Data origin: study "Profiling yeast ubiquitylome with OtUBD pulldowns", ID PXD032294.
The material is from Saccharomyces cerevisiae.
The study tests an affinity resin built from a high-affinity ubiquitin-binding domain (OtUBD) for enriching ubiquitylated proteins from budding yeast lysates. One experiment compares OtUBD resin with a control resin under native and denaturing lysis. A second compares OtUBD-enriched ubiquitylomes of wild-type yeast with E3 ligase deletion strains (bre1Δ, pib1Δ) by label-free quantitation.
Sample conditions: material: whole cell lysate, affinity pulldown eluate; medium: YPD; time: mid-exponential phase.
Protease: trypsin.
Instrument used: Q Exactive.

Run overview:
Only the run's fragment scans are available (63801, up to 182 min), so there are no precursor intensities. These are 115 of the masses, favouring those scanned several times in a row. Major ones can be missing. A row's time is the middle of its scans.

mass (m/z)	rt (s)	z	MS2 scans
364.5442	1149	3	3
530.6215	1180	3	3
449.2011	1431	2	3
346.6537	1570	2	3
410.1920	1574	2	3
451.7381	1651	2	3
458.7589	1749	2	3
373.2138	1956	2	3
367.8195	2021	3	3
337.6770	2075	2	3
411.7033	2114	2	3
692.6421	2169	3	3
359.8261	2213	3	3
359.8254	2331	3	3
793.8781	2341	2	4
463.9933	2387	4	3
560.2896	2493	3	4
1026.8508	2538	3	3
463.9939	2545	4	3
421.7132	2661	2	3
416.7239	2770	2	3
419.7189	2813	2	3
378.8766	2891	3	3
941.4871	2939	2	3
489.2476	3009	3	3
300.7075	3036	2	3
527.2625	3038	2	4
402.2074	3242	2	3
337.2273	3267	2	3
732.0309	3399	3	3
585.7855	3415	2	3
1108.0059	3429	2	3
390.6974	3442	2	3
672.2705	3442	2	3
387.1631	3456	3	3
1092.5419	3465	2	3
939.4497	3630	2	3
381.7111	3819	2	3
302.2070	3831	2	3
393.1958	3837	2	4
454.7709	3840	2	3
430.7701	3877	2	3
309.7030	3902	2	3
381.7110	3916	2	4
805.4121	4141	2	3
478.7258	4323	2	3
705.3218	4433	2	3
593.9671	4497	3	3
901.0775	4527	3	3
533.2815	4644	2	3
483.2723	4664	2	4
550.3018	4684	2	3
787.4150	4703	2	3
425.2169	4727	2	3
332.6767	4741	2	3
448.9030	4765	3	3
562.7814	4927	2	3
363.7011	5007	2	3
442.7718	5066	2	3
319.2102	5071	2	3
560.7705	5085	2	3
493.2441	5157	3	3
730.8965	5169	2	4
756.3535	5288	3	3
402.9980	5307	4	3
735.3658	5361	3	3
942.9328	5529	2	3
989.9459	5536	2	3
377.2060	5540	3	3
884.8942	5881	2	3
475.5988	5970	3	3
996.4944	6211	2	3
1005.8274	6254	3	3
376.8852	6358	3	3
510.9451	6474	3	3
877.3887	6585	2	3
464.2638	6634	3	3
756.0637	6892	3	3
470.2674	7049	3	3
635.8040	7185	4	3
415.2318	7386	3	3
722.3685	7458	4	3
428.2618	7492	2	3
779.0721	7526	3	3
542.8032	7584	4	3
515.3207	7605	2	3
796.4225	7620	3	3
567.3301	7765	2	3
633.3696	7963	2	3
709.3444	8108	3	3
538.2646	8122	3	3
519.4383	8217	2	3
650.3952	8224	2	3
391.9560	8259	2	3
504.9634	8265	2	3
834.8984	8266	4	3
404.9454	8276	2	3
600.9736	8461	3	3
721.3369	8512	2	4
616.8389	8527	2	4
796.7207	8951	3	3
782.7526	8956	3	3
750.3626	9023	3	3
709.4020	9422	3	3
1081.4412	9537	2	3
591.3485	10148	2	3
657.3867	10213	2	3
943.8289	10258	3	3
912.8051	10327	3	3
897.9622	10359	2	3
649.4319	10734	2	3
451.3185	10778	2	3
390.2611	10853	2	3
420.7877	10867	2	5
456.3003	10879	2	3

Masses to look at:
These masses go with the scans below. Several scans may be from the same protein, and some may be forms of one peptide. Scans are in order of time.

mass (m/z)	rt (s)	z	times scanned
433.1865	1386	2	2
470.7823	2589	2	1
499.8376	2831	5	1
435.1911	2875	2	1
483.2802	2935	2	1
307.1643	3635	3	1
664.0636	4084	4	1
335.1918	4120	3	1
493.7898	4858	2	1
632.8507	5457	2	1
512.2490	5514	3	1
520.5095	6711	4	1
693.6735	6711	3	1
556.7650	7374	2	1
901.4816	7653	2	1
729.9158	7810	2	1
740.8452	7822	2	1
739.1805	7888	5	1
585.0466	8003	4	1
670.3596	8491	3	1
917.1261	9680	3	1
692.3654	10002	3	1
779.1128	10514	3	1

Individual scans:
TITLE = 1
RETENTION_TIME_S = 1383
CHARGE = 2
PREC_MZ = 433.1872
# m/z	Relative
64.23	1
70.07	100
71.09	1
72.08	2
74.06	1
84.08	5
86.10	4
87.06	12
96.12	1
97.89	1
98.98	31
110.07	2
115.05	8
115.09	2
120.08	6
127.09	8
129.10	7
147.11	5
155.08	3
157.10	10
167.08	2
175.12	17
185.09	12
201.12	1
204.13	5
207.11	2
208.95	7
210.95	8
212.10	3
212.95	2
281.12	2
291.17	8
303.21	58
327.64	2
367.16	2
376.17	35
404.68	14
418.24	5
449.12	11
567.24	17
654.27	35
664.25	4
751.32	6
Proposed peptides:
1) GGPSC[+45.9877]DKR | firm
From: Ceramide synthase subunit LIP1 (LIP1, Q03579)
Fragment annotation: 70.07 (P immonium), 84.08 (K-NH3 immonium), 87.06 (a2+), 115.05 (b2+), 127.09 (int. GP-CO), 155.08 (int. GP), 157.10 (int. PS-CO), 167.08 (int. PS-H2O), 175.12 (y1+), 185.09 (int. PS), 212.10 (b3+), 281.12 (b4-H2O+), 303.21 (y2+), 327.64 (y5++), 367.16 (y6-H2O++), 376.17 (y6++), 404.68 (y7++), 418.24 (y3+), 449.12 (int. PSC[+45.9877]D), 567.24 (y4+), 654.27 (y5+), 751.32 (y6+)

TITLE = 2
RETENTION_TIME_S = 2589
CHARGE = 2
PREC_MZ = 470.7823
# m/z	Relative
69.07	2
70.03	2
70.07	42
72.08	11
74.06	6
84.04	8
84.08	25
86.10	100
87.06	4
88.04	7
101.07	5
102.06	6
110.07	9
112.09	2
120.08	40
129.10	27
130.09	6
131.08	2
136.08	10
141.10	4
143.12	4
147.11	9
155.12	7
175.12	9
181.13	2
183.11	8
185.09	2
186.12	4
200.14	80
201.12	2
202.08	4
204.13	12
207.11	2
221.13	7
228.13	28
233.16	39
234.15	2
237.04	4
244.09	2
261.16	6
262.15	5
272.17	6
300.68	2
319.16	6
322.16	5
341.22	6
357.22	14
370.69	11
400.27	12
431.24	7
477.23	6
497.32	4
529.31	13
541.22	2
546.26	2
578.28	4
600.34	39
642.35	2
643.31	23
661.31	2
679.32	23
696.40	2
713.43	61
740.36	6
Proposed peptides:
1) NILAEKPR | firm
From: Histone chaperone ASF1 (ASF1, P32447)
Fragment annotation: 70.07 (P immonium), 84.04 (E-H2O immonium), 84.08 (K-NH3 immonium), 86.10 (L/I immonium), 87.06 (a1+), 102.06 (E immonium), 112.09 (R-NH3 immonium), 175.12 (y1+), 200.14 (a2+), 228.13 (b2+), 272.17 (y2+), 300.68 (y5++), 341.22 (b3+), 357.22 (y6++), 400.27 (y3+), 529.31 (y4+), 600.34 (y5+), 696.40 (y6-NH3+), 713.43 (y6+)
Further peaks fit a co-eluting peptide: FITTSADGK, 2+, precursor 470.24. Ions: 147.11 (y1+), 204.13 (y2+), 261.16 (b2+), 319.16 (y3+), 477.23 (y5+), 578.28 (y6+), 679.32 (y7+)

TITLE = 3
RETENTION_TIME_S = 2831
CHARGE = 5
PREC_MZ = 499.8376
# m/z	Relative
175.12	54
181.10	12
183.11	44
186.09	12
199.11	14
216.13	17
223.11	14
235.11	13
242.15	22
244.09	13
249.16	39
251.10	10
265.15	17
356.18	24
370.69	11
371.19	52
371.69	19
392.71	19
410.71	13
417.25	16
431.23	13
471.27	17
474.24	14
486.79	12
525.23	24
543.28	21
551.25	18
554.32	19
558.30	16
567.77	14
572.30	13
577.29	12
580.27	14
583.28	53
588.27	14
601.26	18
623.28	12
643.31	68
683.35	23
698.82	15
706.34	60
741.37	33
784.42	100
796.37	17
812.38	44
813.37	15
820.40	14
Proposed peptides:
1) TPSYSTSSHTIASGGNYTEHNKR | good
From: Vacuolar zinc transporter COT1 (COT1, P32798)
Fragment annotation: 175.12 (y1+), 181.10 (b2-H2O+), 199.11 (b2+), 392.71 (y6++), 417.25 (y3+), 474.24 (y7++), 525.23 (b10++), 551.25 (y9-NH3++), 554.32 (y4+), 588.27 (y10++), 623.28 (y11-NH3++), 683.35 (y5+), 784.42 (y6+)

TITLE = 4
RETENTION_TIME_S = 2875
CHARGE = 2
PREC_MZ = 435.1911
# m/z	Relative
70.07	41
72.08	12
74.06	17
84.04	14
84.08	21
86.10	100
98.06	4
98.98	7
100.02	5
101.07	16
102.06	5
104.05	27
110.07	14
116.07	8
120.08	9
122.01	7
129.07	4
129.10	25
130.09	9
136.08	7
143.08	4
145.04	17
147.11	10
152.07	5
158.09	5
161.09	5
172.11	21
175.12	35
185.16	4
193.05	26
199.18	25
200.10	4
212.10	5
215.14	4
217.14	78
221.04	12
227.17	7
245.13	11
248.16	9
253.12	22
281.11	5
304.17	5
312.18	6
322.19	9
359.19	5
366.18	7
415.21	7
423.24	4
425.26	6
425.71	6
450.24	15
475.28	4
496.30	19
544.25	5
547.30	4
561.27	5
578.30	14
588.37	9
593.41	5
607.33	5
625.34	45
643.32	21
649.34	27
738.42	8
Proposed peptides:
1) AC[+45.9877]AQQFR | firm
From: C-1-tetrahydrofolate synthase, cytoplasmic (ADE3, P07245)
Fragment annotation: 84.04 (Q-NH3 immonium), 101.07 (Q immonium), 120.08 (F immonium), 158.09 (y1-NH3+), 175.12 (y1+), 193.05 (a2+), 221.04 (b2+), 322.19 (y2+), 450.24 (y3+), 561.27 (y4-NH3+), 578.30 (y4+), 649.34 (y5+)

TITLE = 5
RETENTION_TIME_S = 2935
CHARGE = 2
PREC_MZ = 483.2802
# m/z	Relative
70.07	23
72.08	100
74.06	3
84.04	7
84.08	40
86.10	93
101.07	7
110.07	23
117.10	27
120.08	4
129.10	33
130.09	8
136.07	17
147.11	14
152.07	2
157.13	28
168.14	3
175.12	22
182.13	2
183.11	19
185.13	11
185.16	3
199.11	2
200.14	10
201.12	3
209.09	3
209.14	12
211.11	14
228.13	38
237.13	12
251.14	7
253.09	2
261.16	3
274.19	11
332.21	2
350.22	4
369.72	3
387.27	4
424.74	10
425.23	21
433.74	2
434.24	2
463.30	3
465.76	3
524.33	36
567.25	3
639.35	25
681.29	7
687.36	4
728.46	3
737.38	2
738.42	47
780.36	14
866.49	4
Proposed peptides:
1) VQVDHIVR | firm
From: Histone chaperone ASF1 (ASF1, P32447)
Fragment annotation: 72.08 (V immonium), 84.04 (Q-NH3 immonium), 86.10 (L/I immonium), 101.07 (Q immonium), 110.07 (H immonium), 175.12 (y1+), 200.14 (a2+), 211.11 (b2-NH3+), 228.13 (b2+), 253.09 (int. DH), 274.19 (y2+), 350.22 (int. HIV), 369.72 (y6++), 387.27 (y3+), 424.74 (y7-H2O++), 425.23 (y7-NH3++), 433.74 (y7++), 434.24 (y7++ M+1), 524.33 (y4+), 639.35 (y5+), 738.42 (y6+), 866.49 (y7+)

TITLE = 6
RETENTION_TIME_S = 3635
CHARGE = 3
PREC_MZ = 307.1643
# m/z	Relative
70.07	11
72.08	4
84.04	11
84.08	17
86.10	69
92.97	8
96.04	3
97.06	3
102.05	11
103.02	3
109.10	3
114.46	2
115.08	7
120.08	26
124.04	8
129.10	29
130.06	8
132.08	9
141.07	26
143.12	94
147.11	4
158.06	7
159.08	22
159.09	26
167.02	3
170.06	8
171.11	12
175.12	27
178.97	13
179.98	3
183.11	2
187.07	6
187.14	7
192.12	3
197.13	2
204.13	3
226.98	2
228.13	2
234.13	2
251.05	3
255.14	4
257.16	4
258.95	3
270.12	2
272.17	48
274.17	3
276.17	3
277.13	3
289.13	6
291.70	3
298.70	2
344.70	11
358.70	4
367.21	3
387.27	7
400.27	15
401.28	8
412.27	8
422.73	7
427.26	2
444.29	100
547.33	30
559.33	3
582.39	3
Proposed peptides:
1) GEWFKPR | firm
From: C-1-tetrahydrofolate synthase, cytoplasmic (ADE3, P07245)
Fragment annotation: 70.07 (P immonium), 84.04 (E-H2O immonium), 84.08 (K-NH3 immonium), 102.05 (E immonium), 120.08 (F immonium), 159.08 (a2+), 159.09 (W immonium), 175.12 (y1+), 187.07 (b2+), 192.12 (y3-NH3++), 255.14 (y2-NH3+), 272.17 (y2+), 274.17 (y4++), 358.70 (y5-NH3++), 367.21 (y5++), 400.27 (y3+), 422.73 (y6-H2O++), 547.33 (y4+)

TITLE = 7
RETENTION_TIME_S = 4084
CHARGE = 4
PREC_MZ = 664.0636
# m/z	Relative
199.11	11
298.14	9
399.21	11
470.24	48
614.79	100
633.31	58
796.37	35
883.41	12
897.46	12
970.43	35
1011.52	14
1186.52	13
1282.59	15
Proposed peptides:
1) LAPTNSGGSGGKLDDPSGASSYYASHR via the M+1 peak | good
From: LAS seventeen-binding protein 3 (LSB3, P43603)
Fragment annotation: 199.11 (int. PT), 399.21 (y3+), 470.24 (y4+), 633.31 (y5+), 796.37 (y6+), 883.41 (y7+), 970.43 (y8+), 1282.59 (y12+)

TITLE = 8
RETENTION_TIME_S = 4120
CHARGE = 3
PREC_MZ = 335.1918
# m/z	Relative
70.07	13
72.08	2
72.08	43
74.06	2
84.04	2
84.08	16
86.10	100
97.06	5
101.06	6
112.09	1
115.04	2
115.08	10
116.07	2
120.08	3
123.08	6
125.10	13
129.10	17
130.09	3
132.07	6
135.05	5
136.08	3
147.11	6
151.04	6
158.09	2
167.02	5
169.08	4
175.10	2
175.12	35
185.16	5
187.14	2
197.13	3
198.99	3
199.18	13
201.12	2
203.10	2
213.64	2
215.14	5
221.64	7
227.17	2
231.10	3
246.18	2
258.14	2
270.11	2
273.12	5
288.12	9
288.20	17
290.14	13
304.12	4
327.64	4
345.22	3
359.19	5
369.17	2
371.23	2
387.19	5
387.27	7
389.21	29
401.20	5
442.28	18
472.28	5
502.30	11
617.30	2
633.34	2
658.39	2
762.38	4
Proposed peptides:
1) LKEMDVLR | firm
From: Protein GCN20 (GCN20, P43535)
Fragment annotation: 72.08 (V immonium), 84.04 (E-H2O immonium), 84.08 (K-NH3 immonium), 86.10 (L/I immonium), 112.09 (R-NH3 immonium), 158.09 (y1-NH3+), 175.12 (y1+), 258.14 (int. KE), 288.20 (y2+), 371.23 (b3+), 387.27 (y3+), 502.30 (y4+), 617.30 (b5+), 633.34 (y5+), 762.38 (y6+)

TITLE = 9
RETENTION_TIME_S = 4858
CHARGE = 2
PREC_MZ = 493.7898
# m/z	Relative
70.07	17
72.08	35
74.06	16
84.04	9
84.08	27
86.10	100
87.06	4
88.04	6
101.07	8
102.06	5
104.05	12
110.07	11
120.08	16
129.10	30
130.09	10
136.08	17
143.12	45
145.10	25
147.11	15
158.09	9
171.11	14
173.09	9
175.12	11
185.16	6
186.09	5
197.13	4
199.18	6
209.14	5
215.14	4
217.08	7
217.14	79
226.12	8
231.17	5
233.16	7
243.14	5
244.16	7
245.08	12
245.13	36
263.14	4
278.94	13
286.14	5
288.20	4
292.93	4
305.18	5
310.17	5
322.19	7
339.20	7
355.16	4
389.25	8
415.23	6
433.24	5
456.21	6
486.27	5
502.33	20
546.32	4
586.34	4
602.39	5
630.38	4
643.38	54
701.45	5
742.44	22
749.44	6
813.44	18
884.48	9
Proposed peptides:
1) MIVPLQSAK | firm
From: Long-chain-fatty-acid--CoA ligase 3 (FAA3, P39002)
Fragment annotation: 70.07 (P immonium), 72.08 (V immonium), 84.04 (Q-NH3 immonium), 84.08 (K-NH3 immonium), 86.10 (L/I immonium), 101.07 (Q immonium), 104.05 (M immonium), 129.10 (y1-H2O+), 130.09 (y1-NH3+), 147.11 (y1+), 197.13 (int. VP), 217.14 (a2+), 245.13 (b2+), 305.18 (y3+), 322.19 (y6++), 339.20 (int. PLQ), 415.23 (y4-H2O+), 433.24 (y4+), 546.32 (y5+), 643.38 (y6+), 742.44 (y7+)

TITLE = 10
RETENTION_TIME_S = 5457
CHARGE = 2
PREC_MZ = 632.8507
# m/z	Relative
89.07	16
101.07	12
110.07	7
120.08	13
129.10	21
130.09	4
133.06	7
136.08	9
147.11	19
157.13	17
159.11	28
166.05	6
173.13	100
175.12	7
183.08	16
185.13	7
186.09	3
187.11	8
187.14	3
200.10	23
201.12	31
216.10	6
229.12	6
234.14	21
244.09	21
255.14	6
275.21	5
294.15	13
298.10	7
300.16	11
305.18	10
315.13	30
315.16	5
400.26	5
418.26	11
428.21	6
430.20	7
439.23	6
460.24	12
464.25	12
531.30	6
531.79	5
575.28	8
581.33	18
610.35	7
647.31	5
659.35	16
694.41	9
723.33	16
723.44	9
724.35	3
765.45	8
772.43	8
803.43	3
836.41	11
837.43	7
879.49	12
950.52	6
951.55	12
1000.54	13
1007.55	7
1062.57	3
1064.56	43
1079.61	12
Proposed peptides:
1) SLGGANALYIASK | firm
From: Uncharacterized membrane protein YNL320W (YNL320W, P42840)
Fragment annotation: 129.10 (y1-H2O+), 130.09 (y1-NH3+), 136.08 (Y immonium), 147.11 (y1+), 173.13 (a2+), 186.09 (int. GGA), 201.12 (b2+), 234.14 (y2+), 305.18 (y3+), 315.16 (b4+), 400.26 (y4-H2O+), 418.26 (y4+), 581.33 (y5+), 694.41 (y6+), 765.45 (y7+), 879.49 (y8+), 950.52 (y9+), 1007.55 (y10+), 1064.56 (y11+)

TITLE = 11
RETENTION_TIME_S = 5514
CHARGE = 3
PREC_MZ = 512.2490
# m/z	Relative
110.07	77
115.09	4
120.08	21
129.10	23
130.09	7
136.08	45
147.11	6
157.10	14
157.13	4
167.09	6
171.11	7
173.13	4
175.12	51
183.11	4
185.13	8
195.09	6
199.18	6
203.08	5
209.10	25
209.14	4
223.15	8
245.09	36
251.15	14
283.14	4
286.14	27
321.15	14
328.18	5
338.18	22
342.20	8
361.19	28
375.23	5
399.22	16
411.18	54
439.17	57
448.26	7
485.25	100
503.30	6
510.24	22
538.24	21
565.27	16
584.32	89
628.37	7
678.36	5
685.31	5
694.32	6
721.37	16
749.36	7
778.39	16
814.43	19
Proposed peptides:
1) HLENALYETMSAR | good
From: Nonsense-mediated mRNA decay factor EBS1 (EBS1, Q03466)
Fragment annotation: 110.07 (H immonium), 136.08 (Y immonium), 175.12 (y1+), 223.15 (a2+), 251.15 (b2+), 283.14 (b5++), 565.27 (b5+), 678.36 (b6+), 694.32 (y6+)

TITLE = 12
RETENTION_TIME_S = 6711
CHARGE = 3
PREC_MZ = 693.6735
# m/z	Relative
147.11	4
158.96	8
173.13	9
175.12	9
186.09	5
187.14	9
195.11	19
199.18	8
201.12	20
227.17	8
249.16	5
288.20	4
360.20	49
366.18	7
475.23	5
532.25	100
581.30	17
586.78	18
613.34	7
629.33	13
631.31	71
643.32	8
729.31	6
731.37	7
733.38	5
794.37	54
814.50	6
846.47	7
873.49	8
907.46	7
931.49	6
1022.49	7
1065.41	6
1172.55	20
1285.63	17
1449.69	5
Proposed peptides:
1) SKDIHIDTFDLYVGDGQR | firm
From: Protein GCN20 (GCN20, P43535)
Fragment annotation: 175.12 (y1+), 186.09 (int. GQ), 360.20 (y3+), 366.18 (int. DIH), 475.23 (y4+), 532.25 (y5+), 581.30 (b5+), 586.78 (b10++), 631.31 (y6+), 643.32 (b11++), 794.37 (y7+), 907.46 (y8+), 1022.49 (y9+), 1172.55 (b10+), 1285.63 (b11+)

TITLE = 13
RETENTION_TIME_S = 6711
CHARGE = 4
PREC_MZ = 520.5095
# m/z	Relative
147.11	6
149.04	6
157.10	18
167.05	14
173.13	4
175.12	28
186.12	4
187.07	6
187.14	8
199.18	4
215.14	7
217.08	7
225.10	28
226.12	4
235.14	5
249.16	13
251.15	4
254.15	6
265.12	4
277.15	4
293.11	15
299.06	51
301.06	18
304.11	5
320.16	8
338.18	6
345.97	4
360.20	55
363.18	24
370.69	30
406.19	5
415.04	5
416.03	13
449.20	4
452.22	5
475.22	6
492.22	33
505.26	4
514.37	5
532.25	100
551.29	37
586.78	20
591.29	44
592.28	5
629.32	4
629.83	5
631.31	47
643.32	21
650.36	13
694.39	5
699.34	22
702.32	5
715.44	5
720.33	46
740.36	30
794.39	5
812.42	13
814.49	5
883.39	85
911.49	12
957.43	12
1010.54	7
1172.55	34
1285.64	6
Same neutral mass as scan 12, in a different charge state and at about the same time. Shared peaks include that scan's b10++, b11+, b11++, y1+, y3+, y4+, y5+ and y6+.
Proposed peptides:
1) SKDIHIDTFDLYVGDGQR | good
From: Protein GCN20 (GCN20, P43535)
Fragment annotation: 175.12 (y1+), 320.16 (int. YVG), 360.20 (y3+), 475.22 (y4+), 532.25 (y5+), 586.78 (b10++), 631.31 (y6+), 643.32 (b11++), 694.39 (b6+), 1172.55 (b10+), 1285.64 (b11+)

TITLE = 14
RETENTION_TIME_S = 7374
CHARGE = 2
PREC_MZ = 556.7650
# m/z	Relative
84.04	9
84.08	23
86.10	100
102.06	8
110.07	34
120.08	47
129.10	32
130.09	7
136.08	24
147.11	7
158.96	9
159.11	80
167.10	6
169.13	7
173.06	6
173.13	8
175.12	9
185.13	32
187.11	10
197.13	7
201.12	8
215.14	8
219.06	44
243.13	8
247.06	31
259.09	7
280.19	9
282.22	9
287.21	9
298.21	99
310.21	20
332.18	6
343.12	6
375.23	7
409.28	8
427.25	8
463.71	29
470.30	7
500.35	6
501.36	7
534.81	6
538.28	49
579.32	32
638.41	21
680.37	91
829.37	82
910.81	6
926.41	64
Proposed peptides:
1) SVPC[+45.9877]TGFLSR | firm
From: Long-chain-fatty-acid--CoA ligase 3 (FAA3, P39002)
Fragment annotation: 86.10 (L/I immonium), 120.08 (F immonium), 159.11 (a2+), 169.13 (int. VP-CO), 173.13 (int. LS-CO), 175.12 (y1+), 187.11 (b2+), 197.13 (int. VP), 201.12 (int. LS), 219.06 (int. PC[+45.9877]-CO), 247.06 (int. PC[+45.9877]), 375.23 (y3+), 463.71 (y8++), 579.32 (y5+), 680.37 (y6+), 829.37 (y7+), 926.41 (y8+)

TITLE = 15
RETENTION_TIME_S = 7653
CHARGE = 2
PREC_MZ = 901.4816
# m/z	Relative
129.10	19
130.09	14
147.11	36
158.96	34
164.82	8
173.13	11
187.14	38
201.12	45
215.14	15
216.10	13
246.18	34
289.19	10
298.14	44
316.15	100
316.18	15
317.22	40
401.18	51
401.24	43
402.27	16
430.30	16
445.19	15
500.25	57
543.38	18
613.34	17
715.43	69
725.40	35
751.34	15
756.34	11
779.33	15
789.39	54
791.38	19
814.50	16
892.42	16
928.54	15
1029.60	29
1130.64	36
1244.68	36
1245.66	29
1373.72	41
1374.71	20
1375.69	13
Proposed peptides:
1) LSDIENTTNVGDILAVK | firm
From: Nonsense-mediated mRNA decay factor EBS1 (EBS1, Q03466)
Fragment annotation: 129.10 (y1-H2O+), 130.09 (y1-NH3+), 147.11 (y1+), 173.13 (a2+), 201.12 (b2+), 216.10 (int. NT), 246.18 (y2+), 298.14 (b3-H2O+), 316.15 (b3+), 317.22 (y3+), 430.30 (y4+), 445.19 (int. SDIE), 543.38 (y5+), 715.43 (y7+), 756.34 (b7-NH3+), 814.50 (y8+), 928.54 (y9+), 1029.60 (y10+), 1130.64 (y11+), 1244.68 (y12+), 1373.72 (y13+)

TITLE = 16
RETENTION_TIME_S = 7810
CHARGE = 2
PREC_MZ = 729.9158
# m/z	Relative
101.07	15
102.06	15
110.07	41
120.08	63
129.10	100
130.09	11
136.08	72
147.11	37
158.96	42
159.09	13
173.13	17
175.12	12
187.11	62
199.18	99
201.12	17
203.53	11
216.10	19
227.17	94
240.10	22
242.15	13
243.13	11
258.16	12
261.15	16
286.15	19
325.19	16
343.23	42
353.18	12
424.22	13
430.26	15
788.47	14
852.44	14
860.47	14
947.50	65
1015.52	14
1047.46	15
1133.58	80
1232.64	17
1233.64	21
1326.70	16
Proposed peptides:
1) LIVWSTESLSPVK | firm
From: Ribosomal RNA-processing protein 9 (RRP9, Q06506)
Fragment annotation: 102.06 (E immonium), 129.10 (y1-H2O+), 130.09 (y1-NH3+), 147.11 (y1+), 159.09 (W immonium), 173.13 (int. SL-CO), 199.18 (a2+), 201.12 (int. SL), 227.17 (b2+), 258.16 (int. VW-CO), 286.15 (int. VW), 343.23 (y3+), 430.26 (y4+), 860.47 (y8+), 947.50 (y9+), 1133.58 (y10+), 1232.64 (y11+), 1233.64 (y11+ M+1)

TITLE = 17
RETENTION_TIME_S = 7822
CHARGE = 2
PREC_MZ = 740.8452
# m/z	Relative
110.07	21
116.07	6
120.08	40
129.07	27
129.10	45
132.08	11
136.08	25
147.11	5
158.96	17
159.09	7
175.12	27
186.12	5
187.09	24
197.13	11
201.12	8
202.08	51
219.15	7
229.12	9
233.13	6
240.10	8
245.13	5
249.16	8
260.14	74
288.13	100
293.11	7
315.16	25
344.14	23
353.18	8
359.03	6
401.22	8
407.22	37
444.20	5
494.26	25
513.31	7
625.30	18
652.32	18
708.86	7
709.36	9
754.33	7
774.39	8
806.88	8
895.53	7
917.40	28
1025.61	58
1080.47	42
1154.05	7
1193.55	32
Proposed peptides:
1) TWLYYEMSPYK | firm
From: Long-chain-fatty-acid--CoA ligase 3 (FAA3, P39002)
Fragment annotation: 129.10 (y1-H2O+), 136.08 (Y immonium), 147.11 (y1+), 159.09 (W immonium), 260.14 (a2+), 288.13 (b2+), 293.11 (int. YE), 401.22 (b3+), 407.22 (y3+), 494.26 (y4+), 625.30 (y5+), 754.33 (y6+), 917.40 (y7+), 1080.47 (y8+), 1193.55 (y9+)

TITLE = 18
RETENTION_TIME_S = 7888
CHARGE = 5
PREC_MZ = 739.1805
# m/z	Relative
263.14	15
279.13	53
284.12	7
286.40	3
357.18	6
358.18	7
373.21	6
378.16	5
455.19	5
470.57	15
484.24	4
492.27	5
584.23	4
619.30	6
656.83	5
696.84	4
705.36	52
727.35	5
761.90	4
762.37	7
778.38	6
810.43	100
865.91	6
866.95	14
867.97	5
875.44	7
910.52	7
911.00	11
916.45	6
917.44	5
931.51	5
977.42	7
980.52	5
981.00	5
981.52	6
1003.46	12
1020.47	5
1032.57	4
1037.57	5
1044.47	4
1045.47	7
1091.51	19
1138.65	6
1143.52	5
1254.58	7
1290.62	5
Proposed peptides:
1) YVDQLNEDPHTHGIIVQLPLPAHLDEDRITSR | good
From: C-1-tetrahydrofolate synthase, cytoplasmic (ADE3, P07245)
Fragment annotation: 263.14 (b2+), 357.18 (int. DQL), 378.16 (b3+), 470.57 (y12+++), 619.30 (b5+), 656.83 (y11++), 696.84 (y12-NH3++), 705.36 (y12++), 761.90 (y13++), 810.43 (y14++), 916.45 (b16++), 977.42 (b8+)

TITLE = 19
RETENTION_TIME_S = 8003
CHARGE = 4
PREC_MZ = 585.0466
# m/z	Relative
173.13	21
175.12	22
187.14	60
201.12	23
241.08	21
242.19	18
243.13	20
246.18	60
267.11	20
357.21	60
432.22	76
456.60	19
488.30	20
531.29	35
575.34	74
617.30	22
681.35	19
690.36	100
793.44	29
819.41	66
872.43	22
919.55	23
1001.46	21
Proposed peptides:
1) LKEMDVLRQEFEEDSLEVK | good
From: Protein GCN20 (GCN20, P43535)
Fragment annotation: 173.13 (int. SL-CO), 201.12 (int. SL), 242.19 (b2+), 243.13 (int. LE), 246.18 (y2+), 357.21 (y3-H2O+), 488.30 (y4+), 575.34 (y5+), 617.30 (b5+), 690.36 (y6+), 819.41 (y7+)

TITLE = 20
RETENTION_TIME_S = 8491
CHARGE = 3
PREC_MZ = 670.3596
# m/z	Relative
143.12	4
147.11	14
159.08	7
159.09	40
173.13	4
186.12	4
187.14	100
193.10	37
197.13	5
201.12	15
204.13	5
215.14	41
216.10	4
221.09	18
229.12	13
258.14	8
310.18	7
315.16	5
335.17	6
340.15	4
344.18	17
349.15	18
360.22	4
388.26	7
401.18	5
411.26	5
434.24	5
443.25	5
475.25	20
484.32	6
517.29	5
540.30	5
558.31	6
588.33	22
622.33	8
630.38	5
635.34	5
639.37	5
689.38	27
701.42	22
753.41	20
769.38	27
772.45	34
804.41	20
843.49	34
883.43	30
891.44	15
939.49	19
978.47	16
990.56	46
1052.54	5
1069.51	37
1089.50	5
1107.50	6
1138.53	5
Proposed peptides:
1) GENLWVRHSTGALIN[+0.9840]VGGK | good
From: 5-oxoprolinase (OXP1, P28273)
Fragment annotation: 147.11 (y1+), 159.08 (a2+), 159.09 (W immonium), 186.12 (y2-H2O+), 204.13 (y2+), 360.22 (y4+), 475.25 (y5+), 588.33 (y6+), 701.42 (y7+), 772.45 (y8+)

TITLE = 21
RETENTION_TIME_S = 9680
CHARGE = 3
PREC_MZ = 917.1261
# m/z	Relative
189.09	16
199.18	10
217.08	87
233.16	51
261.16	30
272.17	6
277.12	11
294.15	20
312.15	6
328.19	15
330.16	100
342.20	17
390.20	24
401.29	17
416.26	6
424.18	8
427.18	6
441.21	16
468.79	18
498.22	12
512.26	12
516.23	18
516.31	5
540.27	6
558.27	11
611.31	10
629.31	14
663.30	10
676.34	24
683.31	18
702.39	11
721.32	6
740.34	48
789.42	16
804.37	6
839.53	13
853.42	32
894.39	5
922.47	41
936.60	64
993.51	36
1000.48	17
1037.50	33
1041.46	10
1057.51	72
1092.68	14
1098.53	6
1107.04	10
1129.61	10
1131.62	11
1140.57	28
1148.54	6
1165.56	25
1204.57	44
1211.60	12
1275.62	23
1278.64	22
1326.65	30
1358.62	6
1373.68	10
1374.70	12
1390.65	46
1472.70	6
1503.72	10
Proposed peptides:
1) IFEFPLGSHNDTIIQDGYWDIIR | firm
From: Uncharacterized membrane protein YNL320W (YNL320W, P42840)
Fragment annotation: 233.16 (a2+), 261.16 (b2+), 312.15 (int. DTI-H2O), 330.16 (int. DTI), 342.20 (int. DII), 390.20 (b3+), 401.29 (y3+), 516.31 (y4+), 702.39 (y5+), 922.47 (y7+), 1037.50 (y8+), 1098.53 (y19-NH3++), 1107.04 (y19++), 1148.54 (y9-NH3+), 1165.56 (y9+), 1278.64 (y10+), 1358.62 (b12+), 1374.70 (y11-NH3+)

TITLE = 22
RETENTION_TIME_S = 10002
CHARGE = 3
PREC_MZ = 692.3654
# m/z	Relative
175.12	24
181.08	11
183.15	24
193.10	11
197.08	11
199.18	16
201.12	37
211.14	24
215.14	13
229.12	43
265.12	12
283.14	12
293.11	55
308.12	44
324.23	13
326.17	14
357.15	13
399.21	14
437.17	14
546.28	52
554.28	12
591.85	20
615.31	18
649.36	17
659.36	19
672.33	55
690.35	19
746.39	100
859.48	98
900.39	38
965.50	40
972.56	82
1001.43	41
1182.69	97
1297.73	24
Proposed peptides:
1) SGYELDIDPILLSIFSHR | firm
From: 5-oxoprolinase (OXP1, P28273)
Fragment annotation: 175.12 (y1+), 183.15 (int. PI-CO), 201.12 (int. LS), 211.14 (int. PI), 229.12 (int. LD), 265.12 (int. YE-CO), 293.11 (int. YE), 308.12 (b3+), 324.23 (int. PIL), 326.17 (int. IDP), 399.21 (y3+), 437.17 (b4+), 546.28 (y4+), 591.85 (y10++), 649.36 (y11++), 659.36 (y5+), 746.39 (y6+), 859.48 (y7+), 972.56 (y8+), 1182.69 (y10+), 1297.73 (y11+)

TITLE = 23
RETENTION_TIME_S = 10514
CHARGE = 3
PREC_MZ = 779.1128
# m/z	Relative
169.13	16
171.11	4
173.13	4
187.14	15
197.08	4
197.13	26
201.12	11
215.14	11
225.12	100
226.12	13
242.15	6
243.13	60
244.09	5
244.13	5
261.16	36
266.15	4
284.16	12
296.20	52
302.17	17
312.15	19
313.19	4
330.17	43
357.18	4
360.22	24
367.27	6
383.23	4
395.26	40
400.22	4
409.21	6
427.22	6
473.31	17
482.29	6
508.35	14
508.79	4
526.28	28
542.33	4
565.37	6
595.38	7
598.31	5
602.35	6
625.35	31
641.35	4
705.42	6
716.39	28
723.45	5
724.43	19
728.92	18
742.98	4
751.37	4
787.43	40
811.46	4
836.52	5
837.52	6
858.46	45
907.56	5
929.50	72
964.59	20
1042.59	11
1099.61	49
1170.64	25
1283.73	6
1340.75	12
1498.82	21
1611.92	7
Proposed peptides:
1) [+42.0106]-SLSPVVVIGTGLAGLAAANELVNK | firm
From: Fumarate reductase 1 (FRD1, P32614)
Fragment annotation: 169.13 (int. PV-CO), 171.11 (int. IG), 173.13 (int. LS-CO), 197.13 (int. PV), 201.12 (int. LS), 215.14 (a2+), 225.12 (b2-H2O+), 242.15 (int. GLA), 243.13 (b2+), 244.09 (int. NE), 244.13 (y2-NH3+), 261.16 (y2+), 266.15 (int. SPV-H2O), 284.16 (int. SPV), 296.20 (int. PVV), 302.17 (a3+), 312.15 (b3-H2O+), 313.19 (int. AGLA), 330.17 (b3+), 357.18 (int. NEL), 360.22 (y3+), 383.23 (int. SPVV), 395.26 (int. PVVV), 409.21 (b4-H2O+), 427.22 (b4+), 473.31 (y4+), 508.35 (int. PVVVI), 526.28 (b5+), 565.37 (int. PVVVIG), 602.35 (y5+), 625.35 (b6+), 716.39 (y6+), 724.43 (b7+), 787.43 (y7+), 858.46 (y8+), 929.50 (y9+), 1042.59 (y10+), 1099.61 (y11+), 1170.64 (y12+), 1283.73 (y13+), 1340.75 (y14+), 1498.82 (y16+)

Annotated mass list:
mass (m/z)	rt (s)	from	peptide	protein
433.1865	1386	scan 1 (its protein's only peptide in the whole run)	GGPSC[+45.9877]DKR	LIP1 (rests on one peptide)
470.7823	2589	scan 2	NILAEKPR	ASF1
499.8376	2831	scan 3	TPSYSTSSHTIASGGNYTEHNKR	COT1
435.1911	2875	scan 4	AC[+45.9877]AQQFR	ADE3
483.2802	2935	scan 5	VQVDHIVR	ASF1
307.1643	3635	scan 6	GEWFKPR	ADE3
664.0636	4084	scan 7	LAPTNSGGSGGKLDDPSGASSYYASHR via the M+1 peak	LSB3
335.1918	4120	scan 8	LKEMDVLR	GCN20
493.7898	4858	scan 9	MIVPLQSAK	FAA3
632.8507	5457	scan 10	SLGGANALYIASK	YNL320W
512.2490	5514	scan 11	HLENALYETMSAR	EBS1
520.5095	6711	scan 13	SKDIHIDTFDLYVGDGQR	GCN20
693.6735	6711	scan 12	SKDIHIDTFDLYVGDGQR	GCN20
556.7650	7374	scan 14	SVPC[+45.9877]TGFLSR	FAA3
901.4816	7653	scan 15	LSDIENTTNVGDILAVK	EBS1
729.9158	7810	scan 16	LIVWSTESLSPVK	RRP9
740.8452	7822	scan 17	TWLYYEMSPYK	FAA3
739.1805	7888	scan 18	YVDQLNEDPHTHGIIVQLPLPAHLDEDRITSR	ADE3
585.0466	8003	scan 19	LKEMDVLRQEFEEDSLEVK	GCN20
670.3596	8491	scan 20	GENLWVRHSTGALIN[+0.9840]VGGK	OXP1
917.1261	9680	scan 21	IFEFPLGSHNDTIIQDGYWDIIR	YNL320W
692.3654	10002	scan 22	SGYELDIDPILLSIFSHR	OXP1
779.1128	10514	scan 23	[+42.0106]-SLSPVVVIGTGLAGLAAANELVNK	FRD1

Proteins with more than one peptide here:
- Scans 2 and 5: 2 peptides of Histone chaperone ASF1 (ASF1, P32447). These scans cover residues 130-145 of its 279 residues.
- Scans 4, 6 and 18: 3 peptides of C-1-tetrahydrofolate synthase, cytoplasmic (ADE3, P07245). These scans cover residues 10-16, 83-114 and 221-227 of its 946 residues.
- Scans 8, 12, 13 and 19: 3 peptides of Protein GCN20 (GCN20, P43535). These scans cover residues 196-213 and 297-315 of its 752 residues.
- Scans 9, 14 and 17: 3 peptides of Long-chain-fatty-acid--CoA ligase 3 (FAA3, P39002). These scans cover residues 88-98, 187-195 and 400-409 of its 694 residues.
- Scans 10 and 21: 2 peptides of Uncharacterized membrane protein YNL320W (YNL320W, P42840). These scans cover residues 157-169 and 253-275 of its 284 residues.
- Scans 11 and 15: 2 peptides of Nonsense-mediated mRNA decay factor EBS1 (EBS1, Q03466). These scans cover residues 164-180 and 355-367 of its 884 residues.
- Scans 20 and 22: 2 peptides of 5-oxoprolinase (OXP1, P28273). These scans cover residues 740-757 and 1242-1260 of its 1286 residues.